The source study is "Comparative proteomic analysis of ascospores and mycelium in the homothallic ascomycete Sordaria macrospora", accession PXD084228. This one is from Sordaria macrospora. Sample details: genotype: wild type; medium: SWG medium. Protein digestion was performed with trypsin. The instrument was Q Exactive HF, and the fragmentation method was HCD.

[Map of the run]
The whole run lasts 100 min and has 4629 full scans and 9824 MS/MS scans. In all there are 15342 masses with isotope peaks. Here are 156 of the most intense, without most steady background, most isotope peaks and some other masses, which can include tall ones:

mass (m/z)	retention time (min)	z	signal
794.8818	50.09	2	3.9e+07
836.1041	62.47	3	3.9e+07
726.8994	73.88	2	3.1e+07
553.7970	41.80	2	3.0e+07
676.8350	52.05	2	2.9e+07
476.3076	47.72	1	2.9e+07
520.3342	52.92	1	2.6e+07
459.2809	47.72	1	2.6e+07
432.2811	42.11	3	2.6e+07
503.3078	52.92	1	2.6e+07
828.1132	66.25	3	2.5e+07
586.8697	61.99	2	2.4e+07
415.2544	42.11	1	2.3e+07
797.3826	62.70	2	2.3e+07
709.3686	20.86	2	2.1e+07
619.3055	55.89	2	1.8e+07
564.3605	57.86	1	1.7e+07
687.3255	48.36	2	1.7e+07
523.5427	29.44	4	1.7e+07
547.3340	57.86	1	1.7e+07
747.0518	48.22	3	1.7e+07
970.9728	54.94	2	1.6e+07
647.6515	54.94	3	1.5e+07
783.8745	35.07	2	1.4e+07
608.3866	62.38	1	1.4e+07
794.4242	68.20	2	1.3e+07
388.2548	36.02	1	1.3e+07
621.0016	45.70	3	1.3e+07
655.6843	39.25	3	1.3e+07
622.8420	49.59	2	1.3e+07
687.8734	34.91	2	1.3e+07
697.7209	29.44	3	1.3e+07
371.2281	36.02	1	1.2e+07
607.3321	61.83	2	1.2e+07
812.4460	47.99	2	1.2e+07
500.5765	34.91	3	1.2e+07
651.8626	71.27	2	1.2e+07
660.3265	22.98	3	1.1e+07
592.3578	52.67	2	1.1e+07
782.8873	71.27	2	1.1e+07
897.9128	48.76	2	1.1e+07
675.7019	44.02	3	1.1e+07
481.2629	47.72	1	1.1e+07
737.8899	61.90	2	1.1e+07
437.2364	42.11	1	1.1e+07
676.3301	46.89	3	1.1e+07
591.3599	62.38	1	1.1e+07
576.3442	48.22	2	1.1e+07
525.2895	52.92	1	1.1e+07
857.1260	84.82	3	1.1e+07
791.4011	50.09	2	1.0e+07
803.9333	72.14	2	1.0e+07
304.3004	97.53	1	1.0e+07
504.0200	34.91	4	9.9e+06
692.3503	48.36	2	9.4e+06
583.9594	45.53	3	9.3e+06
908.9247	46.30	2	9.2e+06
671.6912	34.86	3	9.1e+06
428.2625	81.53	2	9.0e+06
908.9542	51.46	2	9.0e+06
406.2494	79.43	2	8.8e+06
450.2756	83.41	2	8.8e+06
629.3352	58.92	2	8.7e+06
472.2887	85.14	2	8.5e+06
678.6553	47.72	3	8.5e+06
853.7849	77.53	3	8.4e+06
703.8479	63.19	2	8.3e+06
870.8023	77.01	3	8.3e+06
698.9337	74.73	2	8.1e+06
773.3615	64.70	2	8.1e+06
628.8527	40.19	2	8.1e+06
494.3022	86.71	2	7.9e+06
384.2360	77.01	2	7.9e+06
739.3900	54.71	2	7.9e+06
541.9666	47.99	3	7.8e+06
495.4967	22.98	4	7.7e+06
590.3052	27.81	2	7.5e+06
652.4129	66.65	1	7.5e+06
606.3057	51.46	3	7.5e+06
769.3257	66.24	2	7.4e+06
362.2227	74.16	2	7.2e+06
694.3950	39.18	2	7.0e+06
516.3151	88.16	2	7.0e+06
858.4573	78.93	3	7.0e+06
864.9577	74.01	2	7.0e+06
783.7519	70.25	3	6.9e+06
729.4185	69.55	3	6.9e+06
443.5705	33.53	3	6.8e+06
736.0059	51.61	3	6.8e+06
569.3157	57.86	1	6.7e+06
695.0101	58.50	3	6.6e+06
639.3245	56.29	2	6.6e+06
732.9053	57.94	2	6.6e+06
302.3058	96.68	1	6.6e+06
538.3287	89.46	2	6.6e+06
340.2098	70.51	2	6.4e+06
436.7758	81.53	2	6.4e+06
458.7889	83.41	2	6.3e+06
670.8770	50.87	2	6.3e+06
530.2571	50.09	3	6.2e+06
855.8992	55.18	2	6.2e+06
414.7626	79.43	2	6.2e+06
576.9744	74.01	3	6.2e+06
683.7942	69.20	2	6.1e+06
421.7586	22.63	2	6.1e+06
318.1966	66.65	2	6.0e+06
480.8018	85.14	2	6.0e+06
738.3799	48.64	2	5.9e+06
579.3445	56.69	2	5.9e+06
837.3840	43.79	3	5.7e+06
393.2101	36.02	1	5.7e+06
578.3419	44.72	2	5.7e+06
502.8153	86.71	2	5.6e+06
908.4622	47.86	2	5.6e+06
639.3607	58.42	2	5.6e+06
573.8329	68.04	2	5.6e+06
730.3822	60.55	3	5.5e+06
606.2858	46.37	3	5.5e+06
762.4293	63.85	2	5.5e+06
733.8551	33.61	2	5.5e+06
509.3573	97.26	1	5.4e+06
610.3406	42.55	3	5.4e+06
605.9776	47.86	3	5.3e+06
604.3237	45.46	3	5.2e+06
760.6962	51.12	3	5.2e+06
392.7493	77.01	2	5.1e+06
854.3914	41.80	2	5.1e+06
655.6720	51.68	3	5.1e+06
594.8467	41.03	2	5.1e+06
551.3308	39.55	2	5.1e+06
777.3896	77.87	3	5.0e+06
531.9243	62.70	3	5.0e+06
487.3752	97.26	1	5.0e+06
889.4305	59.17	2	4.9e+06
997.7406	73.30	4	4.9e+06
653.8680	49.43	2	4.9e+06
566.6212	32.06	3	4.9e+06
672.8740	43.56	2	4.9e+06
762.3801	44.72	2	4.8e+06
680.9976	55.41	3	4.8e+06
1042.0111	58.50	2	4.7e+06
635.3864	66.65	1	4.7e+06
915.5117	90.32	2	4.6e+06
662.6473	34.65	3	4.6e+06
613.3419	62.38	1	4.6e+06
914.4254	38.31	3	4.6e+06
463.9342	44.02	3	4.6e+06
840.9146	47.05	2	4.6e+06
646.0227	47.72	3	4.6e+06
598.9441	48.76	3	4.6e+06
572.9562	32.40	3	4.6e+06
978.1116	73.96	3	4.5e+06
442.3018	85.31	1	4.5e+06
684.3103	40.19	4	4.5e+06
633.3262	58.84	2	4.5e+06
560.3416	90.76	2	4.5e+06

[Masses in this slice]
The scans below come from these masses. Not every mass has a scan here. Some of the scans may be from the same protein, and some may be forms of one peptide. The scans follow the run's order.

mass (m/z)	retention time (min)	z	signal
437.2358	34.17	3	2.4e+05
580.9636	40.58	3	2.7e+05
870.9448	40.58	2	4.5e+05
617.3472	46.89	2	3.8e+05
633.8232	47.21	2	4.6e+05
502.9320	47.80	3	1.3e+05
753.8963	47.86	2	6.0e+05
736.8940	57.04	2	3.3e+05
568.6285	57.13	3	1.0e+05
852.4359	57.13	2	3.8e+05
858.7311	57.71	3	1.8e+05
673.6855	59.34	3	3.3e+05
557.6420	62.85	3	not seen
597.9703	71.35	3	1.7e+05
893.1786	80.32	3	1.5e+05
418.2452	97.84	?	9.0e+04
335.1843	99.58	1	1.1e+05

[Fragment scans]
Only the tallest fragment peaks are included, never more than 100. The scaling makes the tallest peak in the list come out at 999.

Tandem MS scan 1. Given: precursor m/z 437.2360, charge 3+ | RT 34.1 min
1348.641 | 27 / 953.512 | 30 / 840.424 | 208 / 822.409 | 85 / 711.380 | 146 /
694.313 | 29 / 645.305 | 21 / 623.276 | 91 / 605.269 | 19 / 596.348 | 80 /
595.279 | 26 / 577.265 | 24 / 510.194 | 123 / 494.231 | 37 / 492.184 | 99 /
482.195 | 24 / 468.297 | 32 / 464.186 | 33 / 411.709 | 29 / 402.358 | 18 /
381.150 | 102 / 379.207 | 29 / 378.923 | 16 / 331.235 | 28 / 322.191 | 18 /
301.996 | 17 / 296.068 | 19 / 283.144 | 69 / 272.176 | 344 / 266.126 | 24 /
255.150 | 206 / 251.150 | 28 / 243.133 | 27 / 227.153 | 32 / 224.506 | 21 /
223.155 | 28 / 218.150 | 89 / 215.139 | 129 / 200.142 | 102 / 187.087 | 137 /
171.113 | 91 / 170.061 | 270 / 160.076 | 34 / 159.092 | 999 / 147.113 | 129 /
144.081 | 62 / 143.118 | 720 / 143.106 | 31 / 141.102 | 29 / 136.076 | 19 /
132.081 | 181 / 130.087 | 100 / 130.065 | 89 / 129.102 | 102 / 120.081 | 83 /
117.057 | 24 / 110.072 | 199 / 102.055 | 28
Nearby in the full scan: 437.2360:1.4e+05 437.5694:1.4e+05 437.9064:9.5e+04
Identified fragments: y1 = 147.113, y2 = 218.150, y3 = 331.235, y4 = 468.297, y6 = 596.348, y7 = 711.380, y8 = 840.424, y9 = 953.512, b2 = 171.113, y1-H2O = 129.102, y1-NH3 = 130.087, y8-H2O = 822.409, y8-H2O++ = 411.709, a2 = 143.118, internal IE-CO = 215.139, internal HI-CO = 223.155, internal IE = 243.133, internal HI = 251.150, internal GAH = 266.126, internal GAHI = 379.207, internal DGAH = 381.150, E immonium = 102.055, H immonium = 110.072, W immonium = 159.092
Match: GLWIEDGAHIAK
Reliability: 99%
Source protein: Mannose-1-phosphate guanyltransferase (SMACR_08304, A0A8S8ZQ17)

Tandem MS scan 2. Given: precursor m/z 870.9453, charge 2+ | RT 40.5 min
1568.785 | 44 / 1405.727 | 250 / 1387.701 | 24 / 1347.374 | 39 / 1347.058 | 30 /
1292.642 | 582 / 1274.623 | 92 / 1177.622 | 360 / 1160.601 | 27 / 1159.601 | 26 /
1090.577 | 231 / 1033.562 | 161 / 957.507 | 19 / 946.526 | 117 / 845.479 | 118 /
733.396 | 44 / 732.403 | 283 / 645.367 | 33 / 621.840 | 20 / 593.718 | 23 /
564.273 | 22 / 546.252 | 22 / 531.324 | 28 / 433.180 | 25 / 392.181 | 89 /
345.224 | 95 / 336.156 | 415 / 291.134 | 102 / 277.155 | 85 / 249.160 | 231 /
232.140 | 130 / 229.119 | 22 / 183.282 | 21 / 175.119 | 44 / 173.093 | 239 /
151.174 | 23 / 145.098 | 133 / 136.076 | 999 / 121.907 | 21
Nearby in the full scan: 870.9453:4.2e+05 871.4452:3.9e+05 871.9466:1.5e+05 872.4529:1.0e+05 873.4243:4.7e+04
Identified fragments: y1 = 175.119, y2 = 232.140, y3 = 345.224, y5 = 531.324, y6 = 645.367, y7 = 732.403, y8 = 845.479, y9 = 946.526, y10 = 1033.562, y11 = 1090.577, y12 = 1177.622, y13 = 1292.642, y14 = 1405.727, y15 = 1568.785, b2 = 173.093, b3 = 336.156, b5 = 564.273, y12-H2O = 1159.601, y12-NH3 = 1160.601, y13-H2O = 1274.623, y14-H2O = 1387.701, b5-H2O = 546.252, a2 = 145.098, internal ID = 229.119, internal YI-CO = 249.160, internal YI = 277.155, internal YID = 392.181, Y immonium = 136.076
Match: TAYIDSGSTISNSVIGR
Reliability: 99%
Source protein: Mannose-1-phosphate guanyltransferase (SMACR_08304, A0A8S8ZQ17)

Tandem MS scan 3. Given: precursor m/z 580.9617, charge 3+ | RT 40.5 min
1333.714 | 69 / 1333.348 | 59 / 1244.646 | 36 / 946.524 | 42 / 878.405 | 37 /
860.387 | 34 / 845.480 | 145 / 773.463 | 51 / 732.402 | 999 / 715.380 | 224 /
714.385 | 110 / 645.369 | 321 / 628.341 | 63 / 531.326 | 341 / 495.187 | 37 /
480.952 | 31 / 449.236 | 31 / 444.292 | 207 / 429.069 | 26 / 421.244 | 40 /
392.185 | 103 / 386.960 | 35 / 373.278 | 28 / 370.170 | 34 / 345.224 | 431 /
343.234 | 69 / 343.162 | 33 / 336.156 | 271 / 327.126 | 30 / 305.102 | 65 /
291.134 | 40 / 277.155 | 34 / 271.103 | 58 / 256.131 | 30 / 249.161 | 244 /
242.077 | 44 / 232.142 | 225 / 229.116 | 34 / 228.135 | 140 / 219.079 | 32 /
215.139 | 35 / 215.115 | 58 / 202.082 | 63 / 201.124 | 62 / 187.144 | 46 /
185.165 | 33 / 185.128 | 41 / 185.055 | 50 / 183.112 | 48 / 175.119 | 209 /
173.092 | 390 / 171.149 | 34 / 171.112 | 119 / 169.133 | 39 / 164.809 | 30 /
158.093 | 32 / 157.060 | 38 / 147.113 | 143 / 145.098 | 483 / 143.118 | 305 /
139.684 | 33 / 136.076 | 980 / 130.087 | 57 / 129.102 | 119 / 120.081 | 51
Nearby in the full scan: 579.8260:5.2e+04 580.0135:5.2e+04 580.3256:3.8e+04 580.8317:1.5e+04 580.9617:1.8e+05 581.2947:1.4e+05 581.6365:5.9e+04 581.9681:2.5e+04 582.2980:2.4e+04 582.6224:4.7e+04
The same neutral mass as scan 2, in a different charge state and at about the same time. Shared peaks include scan 2's y1, y2, y3, y5, y6, y7, y8 and y9.
Identified fragments: y1 = 175.119, y2 = 232.142, y3 = 345.224, y4 = 444.292, y5 = 531.326, y6 = 645.369, y7 = 732.402, y8 = 845.480, y9 = 946.524, b2 = 173.092, b3 = 336.156, b4 = 449.236, y1-NH3 = 158.093, y2-NH3 = 215.115, y6-NH3 = 628.341, y7-H2O = 714.385, y7-NH3 = 715.380, a2 = 145.098, a4 = 421.244, internal IG-CO = 143.118, internal IG = 171.112, internal IS-H2O = 183.112, internal TI-CO = 187.144, internal IS = 201.124, internal SN = 202.082, internal TI = 215.139, internal ID = 229.116, internal YI-CO = 249.161, internal YI = 277.155, internal YID = 392.185, Y immonium = 136.076
Match: TAYIDSGSTISNSVIGR
Reliability: 90%
Source protein: Mannose-1-phosphate guanyltransferase (SMACR_08304, A0A8S8ZQ17)

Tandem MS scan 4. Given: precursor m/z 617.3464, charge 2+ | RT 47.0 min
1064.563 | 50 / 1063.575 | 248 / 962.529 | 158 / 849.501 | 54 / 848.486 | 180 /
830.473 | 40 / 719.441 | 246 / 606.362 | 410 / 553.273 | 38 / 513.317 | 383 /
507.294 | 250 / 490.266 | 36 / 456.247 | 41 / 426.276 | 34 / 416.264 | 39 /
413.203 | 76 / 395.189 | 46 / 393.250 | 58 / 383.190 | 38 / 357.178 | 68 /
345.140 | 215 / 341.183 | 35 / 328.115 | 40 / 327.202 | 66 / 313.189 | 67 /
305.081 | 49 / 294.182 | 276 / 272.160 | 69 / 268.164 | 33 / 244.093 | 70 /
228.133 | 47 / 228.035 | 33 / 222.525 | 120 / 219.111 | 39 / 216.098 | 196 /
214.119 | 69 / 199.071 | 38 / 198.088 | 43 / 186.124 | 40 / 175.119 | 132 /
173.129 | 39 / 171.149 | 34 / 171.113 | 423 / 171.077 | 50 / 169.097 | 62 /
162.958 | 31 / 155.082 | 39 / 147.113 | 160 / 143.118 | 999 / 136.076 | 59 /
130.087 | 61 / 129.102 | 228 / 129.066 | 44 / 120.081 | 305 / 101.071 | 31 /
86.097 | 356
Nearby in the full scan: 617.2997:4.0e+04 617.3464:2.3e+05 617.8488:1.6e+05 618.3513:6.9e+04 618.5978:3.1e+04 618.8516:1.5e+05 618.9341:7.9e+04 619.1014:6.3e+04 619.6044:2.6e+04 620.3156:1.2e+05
Identified fragments: y1 = 147.113, y2 = 294.182, y3 = 393.250, y4 = 507.294, y5 = 606.362, y6 = 719.441, y7 = 848.486, y8 = 962.529, y9 = 1063.575, b2 = 171.113, b3 = 272.160, y1-H2O = 129.102, y1-NH3 = 130.087, y4-NH3 = 490.266, y7-H2O = 830.473, a2 = 143.118, internal VN-CO = 186.124, internal TN-H2O = 198.088, internal VN = 214.119, internal TN = 216.098, internal NE = 244.093, internal VNV = 313.189, internal IVN = 327.202, internal TNE = 345.140, internal NEI = 357.178, internal NEIV = 456.247, L/I immonium = 86.097, F immonium = 120.081
Match: AVTNEIVNVFK
Reliability: 99%
Source protein: Lon protease homolog, mitochondrial (PIM1, A0A8S9A5D7)

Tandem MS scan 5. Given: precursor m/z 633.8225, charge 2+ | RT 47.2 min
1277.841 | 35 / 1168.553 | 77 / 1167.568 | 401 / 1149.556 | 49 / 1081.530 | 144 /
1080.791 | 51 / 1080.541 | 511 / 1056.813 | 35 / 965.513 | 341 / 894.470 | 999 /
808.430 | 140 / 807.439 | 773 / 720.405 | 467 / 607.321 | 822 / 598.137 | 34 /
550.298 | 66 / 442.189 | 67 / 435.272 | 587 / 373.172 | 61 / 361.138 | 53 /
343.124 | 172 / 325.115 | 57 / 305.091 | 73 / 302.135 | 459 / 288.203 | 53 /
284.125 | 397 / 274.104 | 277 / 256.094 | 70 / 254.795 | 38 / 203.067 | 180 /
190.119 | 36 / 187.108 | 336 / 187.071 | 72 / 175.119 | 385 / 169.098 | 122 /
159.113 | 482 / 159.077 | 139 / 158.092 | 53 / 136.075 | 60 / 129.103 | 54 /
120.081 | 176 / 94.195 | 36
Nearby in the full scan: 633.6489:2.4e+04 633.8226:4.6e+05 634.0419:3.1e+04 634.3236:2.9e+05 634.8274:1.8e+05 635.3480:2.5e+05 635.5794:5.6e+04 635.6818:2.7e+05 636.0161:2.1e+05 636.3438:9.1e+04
Identified fragments: y1 = 175.119, y2 = 288.203, y3 = 435.272, y4 = 550.298, y5 = 607.321, y6 = 720.405, y7 = 807.439, y8 = 894.470, y9 = 965.513, y10 = 1080.541, y11 = 1167.568, b2 = 187.108, b3 = 302.135, b4 = 373.172, y1-NH3 = 158.092, y11-H2O = 1149.556, b2-H2O = 169.098, b3-H2O = 284.125, b5-H2O = 442.189, a2 = 159.113, internal AS = 159.077, internal DA = 187.071, internal SD = 203.067, internal SDA-H2O = 256.094, internal SDA = 274.104, internal SDAS = 361.138, F immonium = 120.081
Match: VSDASSIGDFLR
Reliability: 99%
Source protein: Mannose-1-phosphate guanyltransferase (SMACR_08304, A0A8S8ZQ17)

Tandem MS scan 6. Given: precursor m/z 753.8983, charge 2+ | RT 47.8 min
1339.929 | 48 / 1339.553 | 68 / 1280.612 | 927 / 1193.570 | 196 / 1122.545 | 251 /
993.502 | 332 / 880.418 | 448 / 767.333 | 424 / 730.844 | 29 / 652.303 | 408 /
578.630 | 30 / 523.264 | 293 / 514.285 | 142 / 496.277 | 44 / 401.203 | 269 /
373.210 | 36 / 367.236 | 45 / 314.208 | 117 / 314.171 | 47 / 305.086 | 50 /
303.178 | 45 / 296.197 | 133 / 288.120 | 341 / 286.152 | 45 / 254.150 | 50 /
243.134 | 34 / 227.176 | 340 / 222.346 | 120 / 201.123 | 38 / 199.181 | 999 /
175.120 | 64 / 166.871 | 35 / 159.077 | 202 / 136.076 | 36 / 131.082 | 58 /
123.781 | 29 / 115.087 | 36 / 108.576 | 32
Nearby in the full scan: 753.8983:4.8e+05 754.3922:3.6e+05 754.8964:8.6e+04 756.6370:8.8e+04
Identified fragments: y1 = 175.120, y3 = 303.178, y5 = 523.264, y6 = 652.303, y7 = 767.333, y8 = 880.418, y9 = 993.502, y10 = 1122.545, y11 = 1193.570, y12 = 1280.612, b2 = 227.176, b3 = 314.208, b5 = 514.285, y3-NH3 = 286.152, b3-H2O = 296.197, b4-H2O = 367.236, b5-H2O = 496.277, a2 = 199.181, internal SA-CO = 131.082, internal SA = 159.077, internal IS = 201.123, internal EI = 243.134, internal SAE = 288.120, internal AEI = 314.171, internal ISAE = 401.203, Y immonium = 136.076
Match: IISAEILDEGYGAR
Reliability: 99%
Source protein: Mannose-1-phosphate guanyltransferase (SMACR_08304, A0A8S8ZQ17)

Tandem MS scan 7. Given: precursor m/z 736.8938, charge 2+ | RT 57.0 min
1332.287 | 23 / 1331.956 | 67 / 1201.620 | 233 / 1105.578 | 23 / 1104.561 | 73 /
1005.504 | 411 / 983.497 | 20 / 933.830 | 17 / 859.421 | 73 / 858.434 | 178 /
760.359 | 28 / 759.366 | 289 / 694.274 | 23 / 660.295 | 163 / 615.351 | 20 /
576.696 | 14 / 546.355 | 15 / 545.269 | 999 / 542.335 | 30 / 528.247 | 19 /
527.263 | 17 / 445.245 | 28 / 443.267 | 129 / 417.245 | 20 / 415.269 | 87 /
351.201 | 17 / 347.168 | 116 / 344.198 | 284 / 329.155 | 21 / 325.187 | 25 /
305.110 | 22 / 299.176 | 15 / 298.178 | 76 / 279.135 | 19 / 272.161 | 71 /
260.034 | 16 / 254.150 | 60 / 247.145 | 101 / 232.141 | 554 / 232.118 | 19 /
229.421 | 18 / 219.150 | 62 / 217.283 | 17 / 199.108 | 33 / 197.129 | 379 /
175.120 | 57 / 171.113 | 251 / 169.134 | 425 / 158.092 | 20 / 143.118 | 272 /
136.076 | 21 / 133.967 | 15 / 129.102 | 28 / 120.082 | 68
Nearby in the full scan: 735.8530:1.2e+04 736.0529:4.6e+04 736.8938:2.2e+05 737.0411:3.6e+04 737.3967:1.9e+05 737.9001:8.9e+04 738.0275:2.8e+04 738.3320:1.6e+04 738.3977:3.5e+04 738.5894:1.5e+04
Identified fragments: y1 = 175.120, y2 = 232.141, y3 = 347.168, y5 = 545.269, y6 = 660.295, y7 = 759.366, y8 = 858.434, y9 = 1005.504, y10 = 1104.561, y11 = 1201.620, b2 = 171.113, b3 = 272.161, b6 = 615.351, y1-NH3 = 158.092, y3-H2O = 329.155, y5-H2O = 527.263, y5-NH3 = 528.247, b3-H2O = 254.150, b4-H2O = 351.201, a2 = 143.118, internal PV-CO = 169.134, internal PV = 197.129, internal TP = 199.108, internal VF-CO = 219.150, internal VF = 247.145, internal TPV = 298.178, internal PVF = 344.198, internal PVFV = 443.267, internal TPVF = 445.245, internal PVFVV = 542.335, F immonium = 120.082
Match: GITPVFVVDPTN[+0.9840]GR
Reliability: 99%
Source protein: Mannose-1-phosphate guanyltransferase (SMACR_08304, A0A8S8ZQ17)

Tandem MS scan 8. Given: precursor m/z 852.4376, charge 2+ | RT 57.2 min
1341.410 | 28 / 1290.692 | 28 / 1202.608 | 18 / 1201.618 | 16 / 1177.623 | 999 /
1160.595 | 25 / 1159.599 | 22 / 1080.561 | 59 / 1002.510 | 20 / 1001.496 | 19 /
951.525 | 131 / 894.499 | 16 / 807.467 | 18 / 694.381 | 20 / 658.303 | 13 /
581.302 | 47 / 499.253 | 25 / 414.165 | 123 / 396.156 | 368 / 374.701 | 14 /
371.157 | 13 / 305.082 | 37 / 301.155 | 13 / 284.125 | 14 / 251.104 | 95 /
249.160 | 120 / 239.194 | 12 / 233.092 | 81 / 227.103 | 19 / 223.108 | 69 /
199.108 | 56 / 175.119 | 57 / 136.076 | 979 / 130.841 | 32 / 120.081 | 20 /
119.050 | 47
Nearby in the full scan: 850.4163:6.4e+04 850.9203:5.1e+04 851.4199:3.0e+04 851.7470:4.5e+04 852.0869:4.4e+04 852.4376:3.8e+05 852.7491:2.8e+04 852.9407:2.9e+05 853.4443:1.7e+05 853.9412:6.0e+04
Identified fragments: y1 = 175.119, y5 = 581.302, y6 = 694.381, y7 = 807.467, y8 = 894.499, y9 = 951.525, y10 = 1080.561, y11 = 1177.623, y12 = 1290.692, b2 = 251.104, b3 = 414.165, y11-H2O = 1159.599, y11-NH3 = 1160.595, b2-H2O = 233.092, b3-H2O = 396.156, a2 = 223.108, internal PE-CO = 199.108, internal PE = 227.103, internal PEG = 284.125, internal PEGS = 371.157, Y immonium = 136.076
Match: YSYIPEGSLISYGVR
Reliability: 99%
Source protein: Mannose-1-phosphate guanyltransferase (SMACR_08304, A0A8S8ZQ17)

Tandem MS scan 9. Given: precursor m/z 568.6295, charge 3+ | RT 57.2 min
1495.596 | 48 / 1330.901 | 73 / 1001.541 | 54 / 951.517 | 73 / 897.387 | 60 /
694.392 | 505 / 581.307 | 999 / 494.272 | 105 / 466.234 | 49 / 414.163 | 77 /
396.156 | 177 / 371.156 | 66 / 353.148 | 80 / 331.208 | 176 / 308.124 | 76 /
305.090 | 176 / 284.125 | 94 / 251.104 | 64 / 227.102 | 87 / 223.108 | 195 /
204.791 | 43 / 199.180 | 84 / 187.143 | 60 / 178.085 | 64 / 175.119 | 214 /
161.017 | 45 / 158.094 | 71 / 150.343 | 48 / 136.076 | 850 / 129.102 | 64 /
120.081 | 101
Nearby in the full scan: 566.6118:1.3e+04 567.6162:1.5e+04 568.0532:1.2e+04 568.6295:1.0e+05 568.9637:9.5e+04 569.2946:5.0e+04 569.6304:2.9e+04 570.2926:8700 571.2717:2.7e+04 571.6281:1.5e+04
Same neutral mass as scan 8, in a different charge state and at about the same time. The peaks in common include scan 8's b2, b3, y1, y5, y6 and y9.
Identified fragments: y1 = 175.119, y3 = 331.208, y4 = 494.272, y5 = 581.307, y6 = 694.392, y9 = 951.517, b2 = 251.104, b3 = 414.163, b8 = 897.387, y1-NH3 = 158.094, b3-H2O = 396.156, a2 = 223.108, internal PE = 227.102, internal PEG = 284.125, internal SYG = 308.124, internal PEGS = 371.156, Y immonium = 136.076
Match: YSYIPEGSLISYGVR
Reliability: 99%
Source protein: Mannose-1-phosphate guanyltransferase (SMACR_08304, A0A8S8ZQ17)

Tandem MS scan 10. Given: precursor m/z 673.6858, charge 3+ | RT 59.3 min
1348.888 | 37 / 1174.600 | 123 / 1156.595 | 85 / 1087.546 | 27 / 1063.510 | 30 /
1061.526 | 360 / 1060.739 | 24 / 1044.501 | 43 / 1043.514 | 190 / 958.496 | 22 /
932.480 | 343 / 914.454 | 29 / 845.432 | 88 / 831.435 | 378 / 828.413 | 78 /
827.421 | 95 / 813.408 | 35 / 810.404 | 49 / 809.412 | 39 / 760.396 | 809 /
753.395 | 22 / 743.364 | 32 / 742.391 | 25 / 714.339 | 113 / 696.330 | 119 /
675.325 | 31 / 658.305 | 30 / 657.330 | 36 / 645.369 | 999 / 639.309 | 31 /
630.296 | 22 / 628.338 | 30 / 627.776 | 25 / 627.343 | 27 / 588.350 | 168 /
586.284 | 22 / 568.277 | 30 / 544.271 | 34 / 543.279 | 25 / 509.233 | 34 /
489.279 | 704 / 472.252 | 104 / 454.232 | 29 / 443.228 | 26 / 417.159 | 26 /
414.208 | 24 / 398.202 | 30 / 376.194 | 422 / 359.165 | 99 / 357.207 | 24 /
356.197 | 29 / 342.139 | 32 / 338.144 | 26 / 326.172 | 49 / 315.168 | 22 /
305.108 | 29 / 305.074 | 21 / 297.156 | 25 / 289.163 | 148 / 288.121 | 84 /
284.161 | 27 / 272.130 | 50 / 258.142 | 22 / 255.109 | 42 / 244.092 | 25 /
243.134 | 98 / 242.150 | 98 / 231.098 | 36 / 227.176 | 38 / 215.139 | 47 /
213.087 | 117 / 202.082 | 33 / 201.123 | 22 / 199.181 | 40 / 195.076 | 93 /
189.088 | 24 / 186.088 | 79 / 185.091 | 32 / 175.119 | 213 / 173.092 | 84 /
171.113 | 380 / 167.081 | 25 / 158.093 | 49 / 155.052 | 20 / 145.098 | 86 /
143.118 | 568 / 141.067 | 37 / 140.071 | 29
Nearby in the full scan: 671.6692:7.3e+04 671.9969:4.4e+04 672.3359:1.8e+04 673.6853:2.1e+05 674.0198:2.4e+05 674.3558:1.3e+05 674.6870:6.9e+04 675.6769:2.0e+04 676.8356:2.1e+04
Identified fragments: y1 = 175.119, y2 = 289.163, y3 = 376.194, y4 = 489.279, y5 = 588.350, y6 = 645.369, y7 = 760.396, y8 = 831.435, y9 = 932.480, y10 = 1061.526, y11 = 1174.600, b2 = 171.113, b3 = 242.150, b4 = 356.197, b5 = 443.228, b6 = 544.271, b9 = 845.432, y1-NH3 = 158.093, y3-NH3 = 359.165, y4-NH3 = 472.252, y6-NH3 = 628.338, y7-H2O = 742.391, y7-NH3 = 743.364, y10-H2O = 1043.514, y10-NH3 = 1044.501, y11-H2O = 1156.595, b8-H2O = 714.339, b9-H2O = 827.421, b9-NH3 = 828.413, a2 = 143.118, internal TA-CO = 145.098, internal TA = 173.092, internal AN = 186.088, internal ST = 189.088, internal LI-CO = 199.181, internal LS = 201.123, internal NS = 202.082, internal ET-H2O = 213.087, internal TL = 215.139, internal LI = 227.176, internal ET = 231.098, internal IE = 243.134, internal ADG = 244.092, internal TAD = 288.121, internal LSN-H2O = 297.156, internal LSN = 315.168
Match: AVANSTSTLIETADGVLSNR
Reliability: 99%
Source protein: Cytoskeleton assembly control protein SLA2 (SMACR_05400, A0A8S8ZMF4)

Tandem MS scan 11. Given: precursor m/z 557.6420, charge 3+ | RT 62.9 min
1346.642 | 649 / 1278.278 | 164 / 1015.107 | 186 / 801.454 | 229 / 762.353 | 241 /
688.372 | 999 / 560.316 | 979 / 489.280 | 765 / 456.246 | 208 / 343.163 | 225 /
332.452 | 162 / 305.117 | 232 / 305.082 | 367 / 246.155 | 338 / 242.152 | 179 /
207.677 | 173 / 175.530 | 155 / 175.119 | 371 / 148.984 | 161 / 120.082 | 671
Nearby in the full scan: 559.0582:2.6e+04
Identified fragments: y1 = 175.119, y4 = 489.280, y5 = 560.316, y6 = 688.372, y7 = 801.454, b3 = 343.163, b4 = 456.246, internal LQ = 242.152
Match: VNEIIDSVLQASVQR
Reliability: 99%
Source protein: Cytoskeleton assembly control protein SLA2 (SMACR_05400, A0A8S8ZMF4)

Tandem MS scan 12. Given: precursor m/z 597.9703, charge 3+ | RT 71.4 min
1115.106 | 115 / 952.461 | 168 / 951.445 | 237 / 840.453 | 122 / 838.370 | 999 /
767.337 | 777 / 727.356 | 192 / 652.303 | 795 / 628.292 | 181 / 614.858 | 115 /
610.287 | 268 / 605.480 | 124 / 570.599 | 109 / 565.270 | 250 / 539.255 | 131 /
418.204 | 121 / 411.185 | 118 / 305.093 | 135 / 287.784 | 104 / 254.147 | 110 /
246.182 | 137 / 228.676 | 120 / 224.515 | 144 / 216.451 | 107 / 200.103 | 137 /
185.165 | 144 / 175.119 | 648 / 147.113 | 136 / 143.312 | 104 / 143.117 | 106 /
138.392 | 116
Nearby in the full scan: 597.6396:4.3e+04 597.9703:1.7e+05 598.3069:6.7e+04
Identified fragments: y1 = 175.119, y3 = 418.204, y4 = 565.270, y5 = 652.303, y6 = 767.337, y7 = 838.370, y8 = 951.445, b6 = 628.292, b7 = 727.356, b8 = 840.453, b4-H2O = 411.185, b5-H2O = 539.255, b6-H2O = 610.287, internal QA = 200.103
Match: EDALQAVILADSFQDR isolated at M+1
Reliability: 99%
Source protein: Mannose-1-phosphate guanyltransferase (SMACR_08304, A0A8S8ZQ17)

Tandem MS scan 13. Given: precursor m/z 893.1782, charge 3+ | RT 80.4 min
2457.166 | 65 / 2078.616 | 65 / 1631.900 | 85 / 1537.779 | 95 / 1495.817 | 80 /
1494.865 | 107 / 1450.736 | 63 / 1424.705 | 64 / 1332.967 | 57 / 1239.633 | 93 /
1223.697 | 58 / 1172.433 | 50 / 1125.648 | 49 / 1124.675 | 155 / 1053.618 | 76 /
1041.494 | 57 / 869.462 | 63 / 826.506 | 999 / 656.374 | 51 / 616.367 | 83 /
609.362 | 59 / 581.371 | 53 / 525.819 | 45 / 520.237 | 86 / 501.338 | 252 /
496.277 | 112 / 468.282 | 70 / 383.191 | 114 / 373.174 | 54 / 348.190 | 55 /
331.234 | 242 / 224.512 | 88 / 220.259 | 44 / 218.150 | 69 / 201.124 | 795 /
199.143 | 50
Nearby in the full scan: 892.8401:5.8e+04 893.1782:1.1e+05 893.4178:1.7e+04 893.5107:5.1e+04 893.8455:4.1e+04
Identified fragments: y2 = 218.150, y3 = 331.234, y5 = 501.338, y6 = 616.367, y8 = 826.506, y10 = 1053.618, y11 = 1124.675, y15 = 1494.865, y16 = 1631.900, b2 = 201.124, b17++ = 869.462, internal VV = 199.143, internal ISGD = 373.174, internal PLDG = 383.191, internal PLDGI = 496.277, internal PLDGIL = 609.362
Match: SLISGDFILVHGDVVANIPLDGILAK isolated at M+1
Reliability: 90%
Source protein: Mannose-1-phosphate guanyltransferase (SMACR_08304, A0A8S8ZQ17)

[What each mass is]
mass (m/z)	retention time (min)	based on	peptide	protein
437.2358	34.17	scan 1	GLWIEDGAHIAK	Mannose-1-phosphate guanyltransferase (A0A8S8ZQ17)
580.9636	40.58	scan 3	TAYIDSGSTISNSVIGR	Mannose-1-phosphate guanyltransferase (A0A8S8ZQ17)
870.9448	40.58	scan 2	TAYIDSGSTISNSVIGR	Mannose-1-phosphate guanyltransferase (A0A8S8ZQ17)
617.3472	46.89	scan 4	AVTNEIVNVFK	PIM1
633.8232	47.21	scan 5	VSDASSIGDFLR	Mannose-1-phosphate guanyltransferase (A0A8S8ZQ17)
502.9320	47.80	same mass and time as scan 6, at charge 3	IISAEILDEGYGAR	Mannose-1-phosphate guanyltransferase (A0A8S8ZQ17)
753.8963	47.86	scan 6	IISAEILDEGYGAR	Mannose-1-phosphate guanyltransferase (A0A8S8ZQ17)
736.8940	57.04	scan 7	GITPVFVVDPTN[+0.9840]GR	Mannose-1-phosphate guanyltransferase (A0A8S8ZQ17)
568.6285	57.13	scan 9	YSYIPEGSLISYGVR	Mannose-1-phosphate guanyltransferase (A0A8S8ZQ17)
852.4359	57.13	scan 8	YSYIPEGSLISYGVR	Mannose-1-phosphate guanyltransferase (A0A8S8ZQ17)
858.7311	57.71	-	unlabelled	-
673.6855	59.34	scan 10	AVANSTSTLIETADGVLSNR	Cytoskeleton assembly control protein SLA2 (A0A8S8ZMF4)
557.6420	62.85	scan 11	VNEIIDSVLQASVQR	Cytoskeleton assembly control protein SLA2 (A0A8S8ZMF4)
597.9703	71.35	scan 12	EDALQAVILADSFQDR isolated at M+1	Mannose-1-phosphate guanyltransferase (A0A8S8ZQ17)
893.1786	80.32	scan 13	SLISGDFILVHGDVVANIPLDGILAK isolated at M+1	Mannose-1-phosphate guanyltransferase (A0A8S8ZQ17)
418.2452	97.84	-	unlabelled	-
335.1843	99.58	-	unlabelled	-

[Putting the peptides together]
- Scans 1, 2, 3, 5, 6, 7, 8, 9, 12 and 13: 8 peptides of Mannose-1-phosphate guanyltransferase (SMACR_08304, A0A8S8ZQ17). These scans cover residues 28-43, 117-128, 134-159, 191-204, 281-294, 333-344, 356-372 and 413-427 of its 744 residues.
- Scans 10 and 11: 2 peptides of Cytoskeleton assembly control protein SLA2 (SMACR_05400, A0A8S8ZMF4). These scans cover residues 643-657 and 916-935 of its 1053 residues.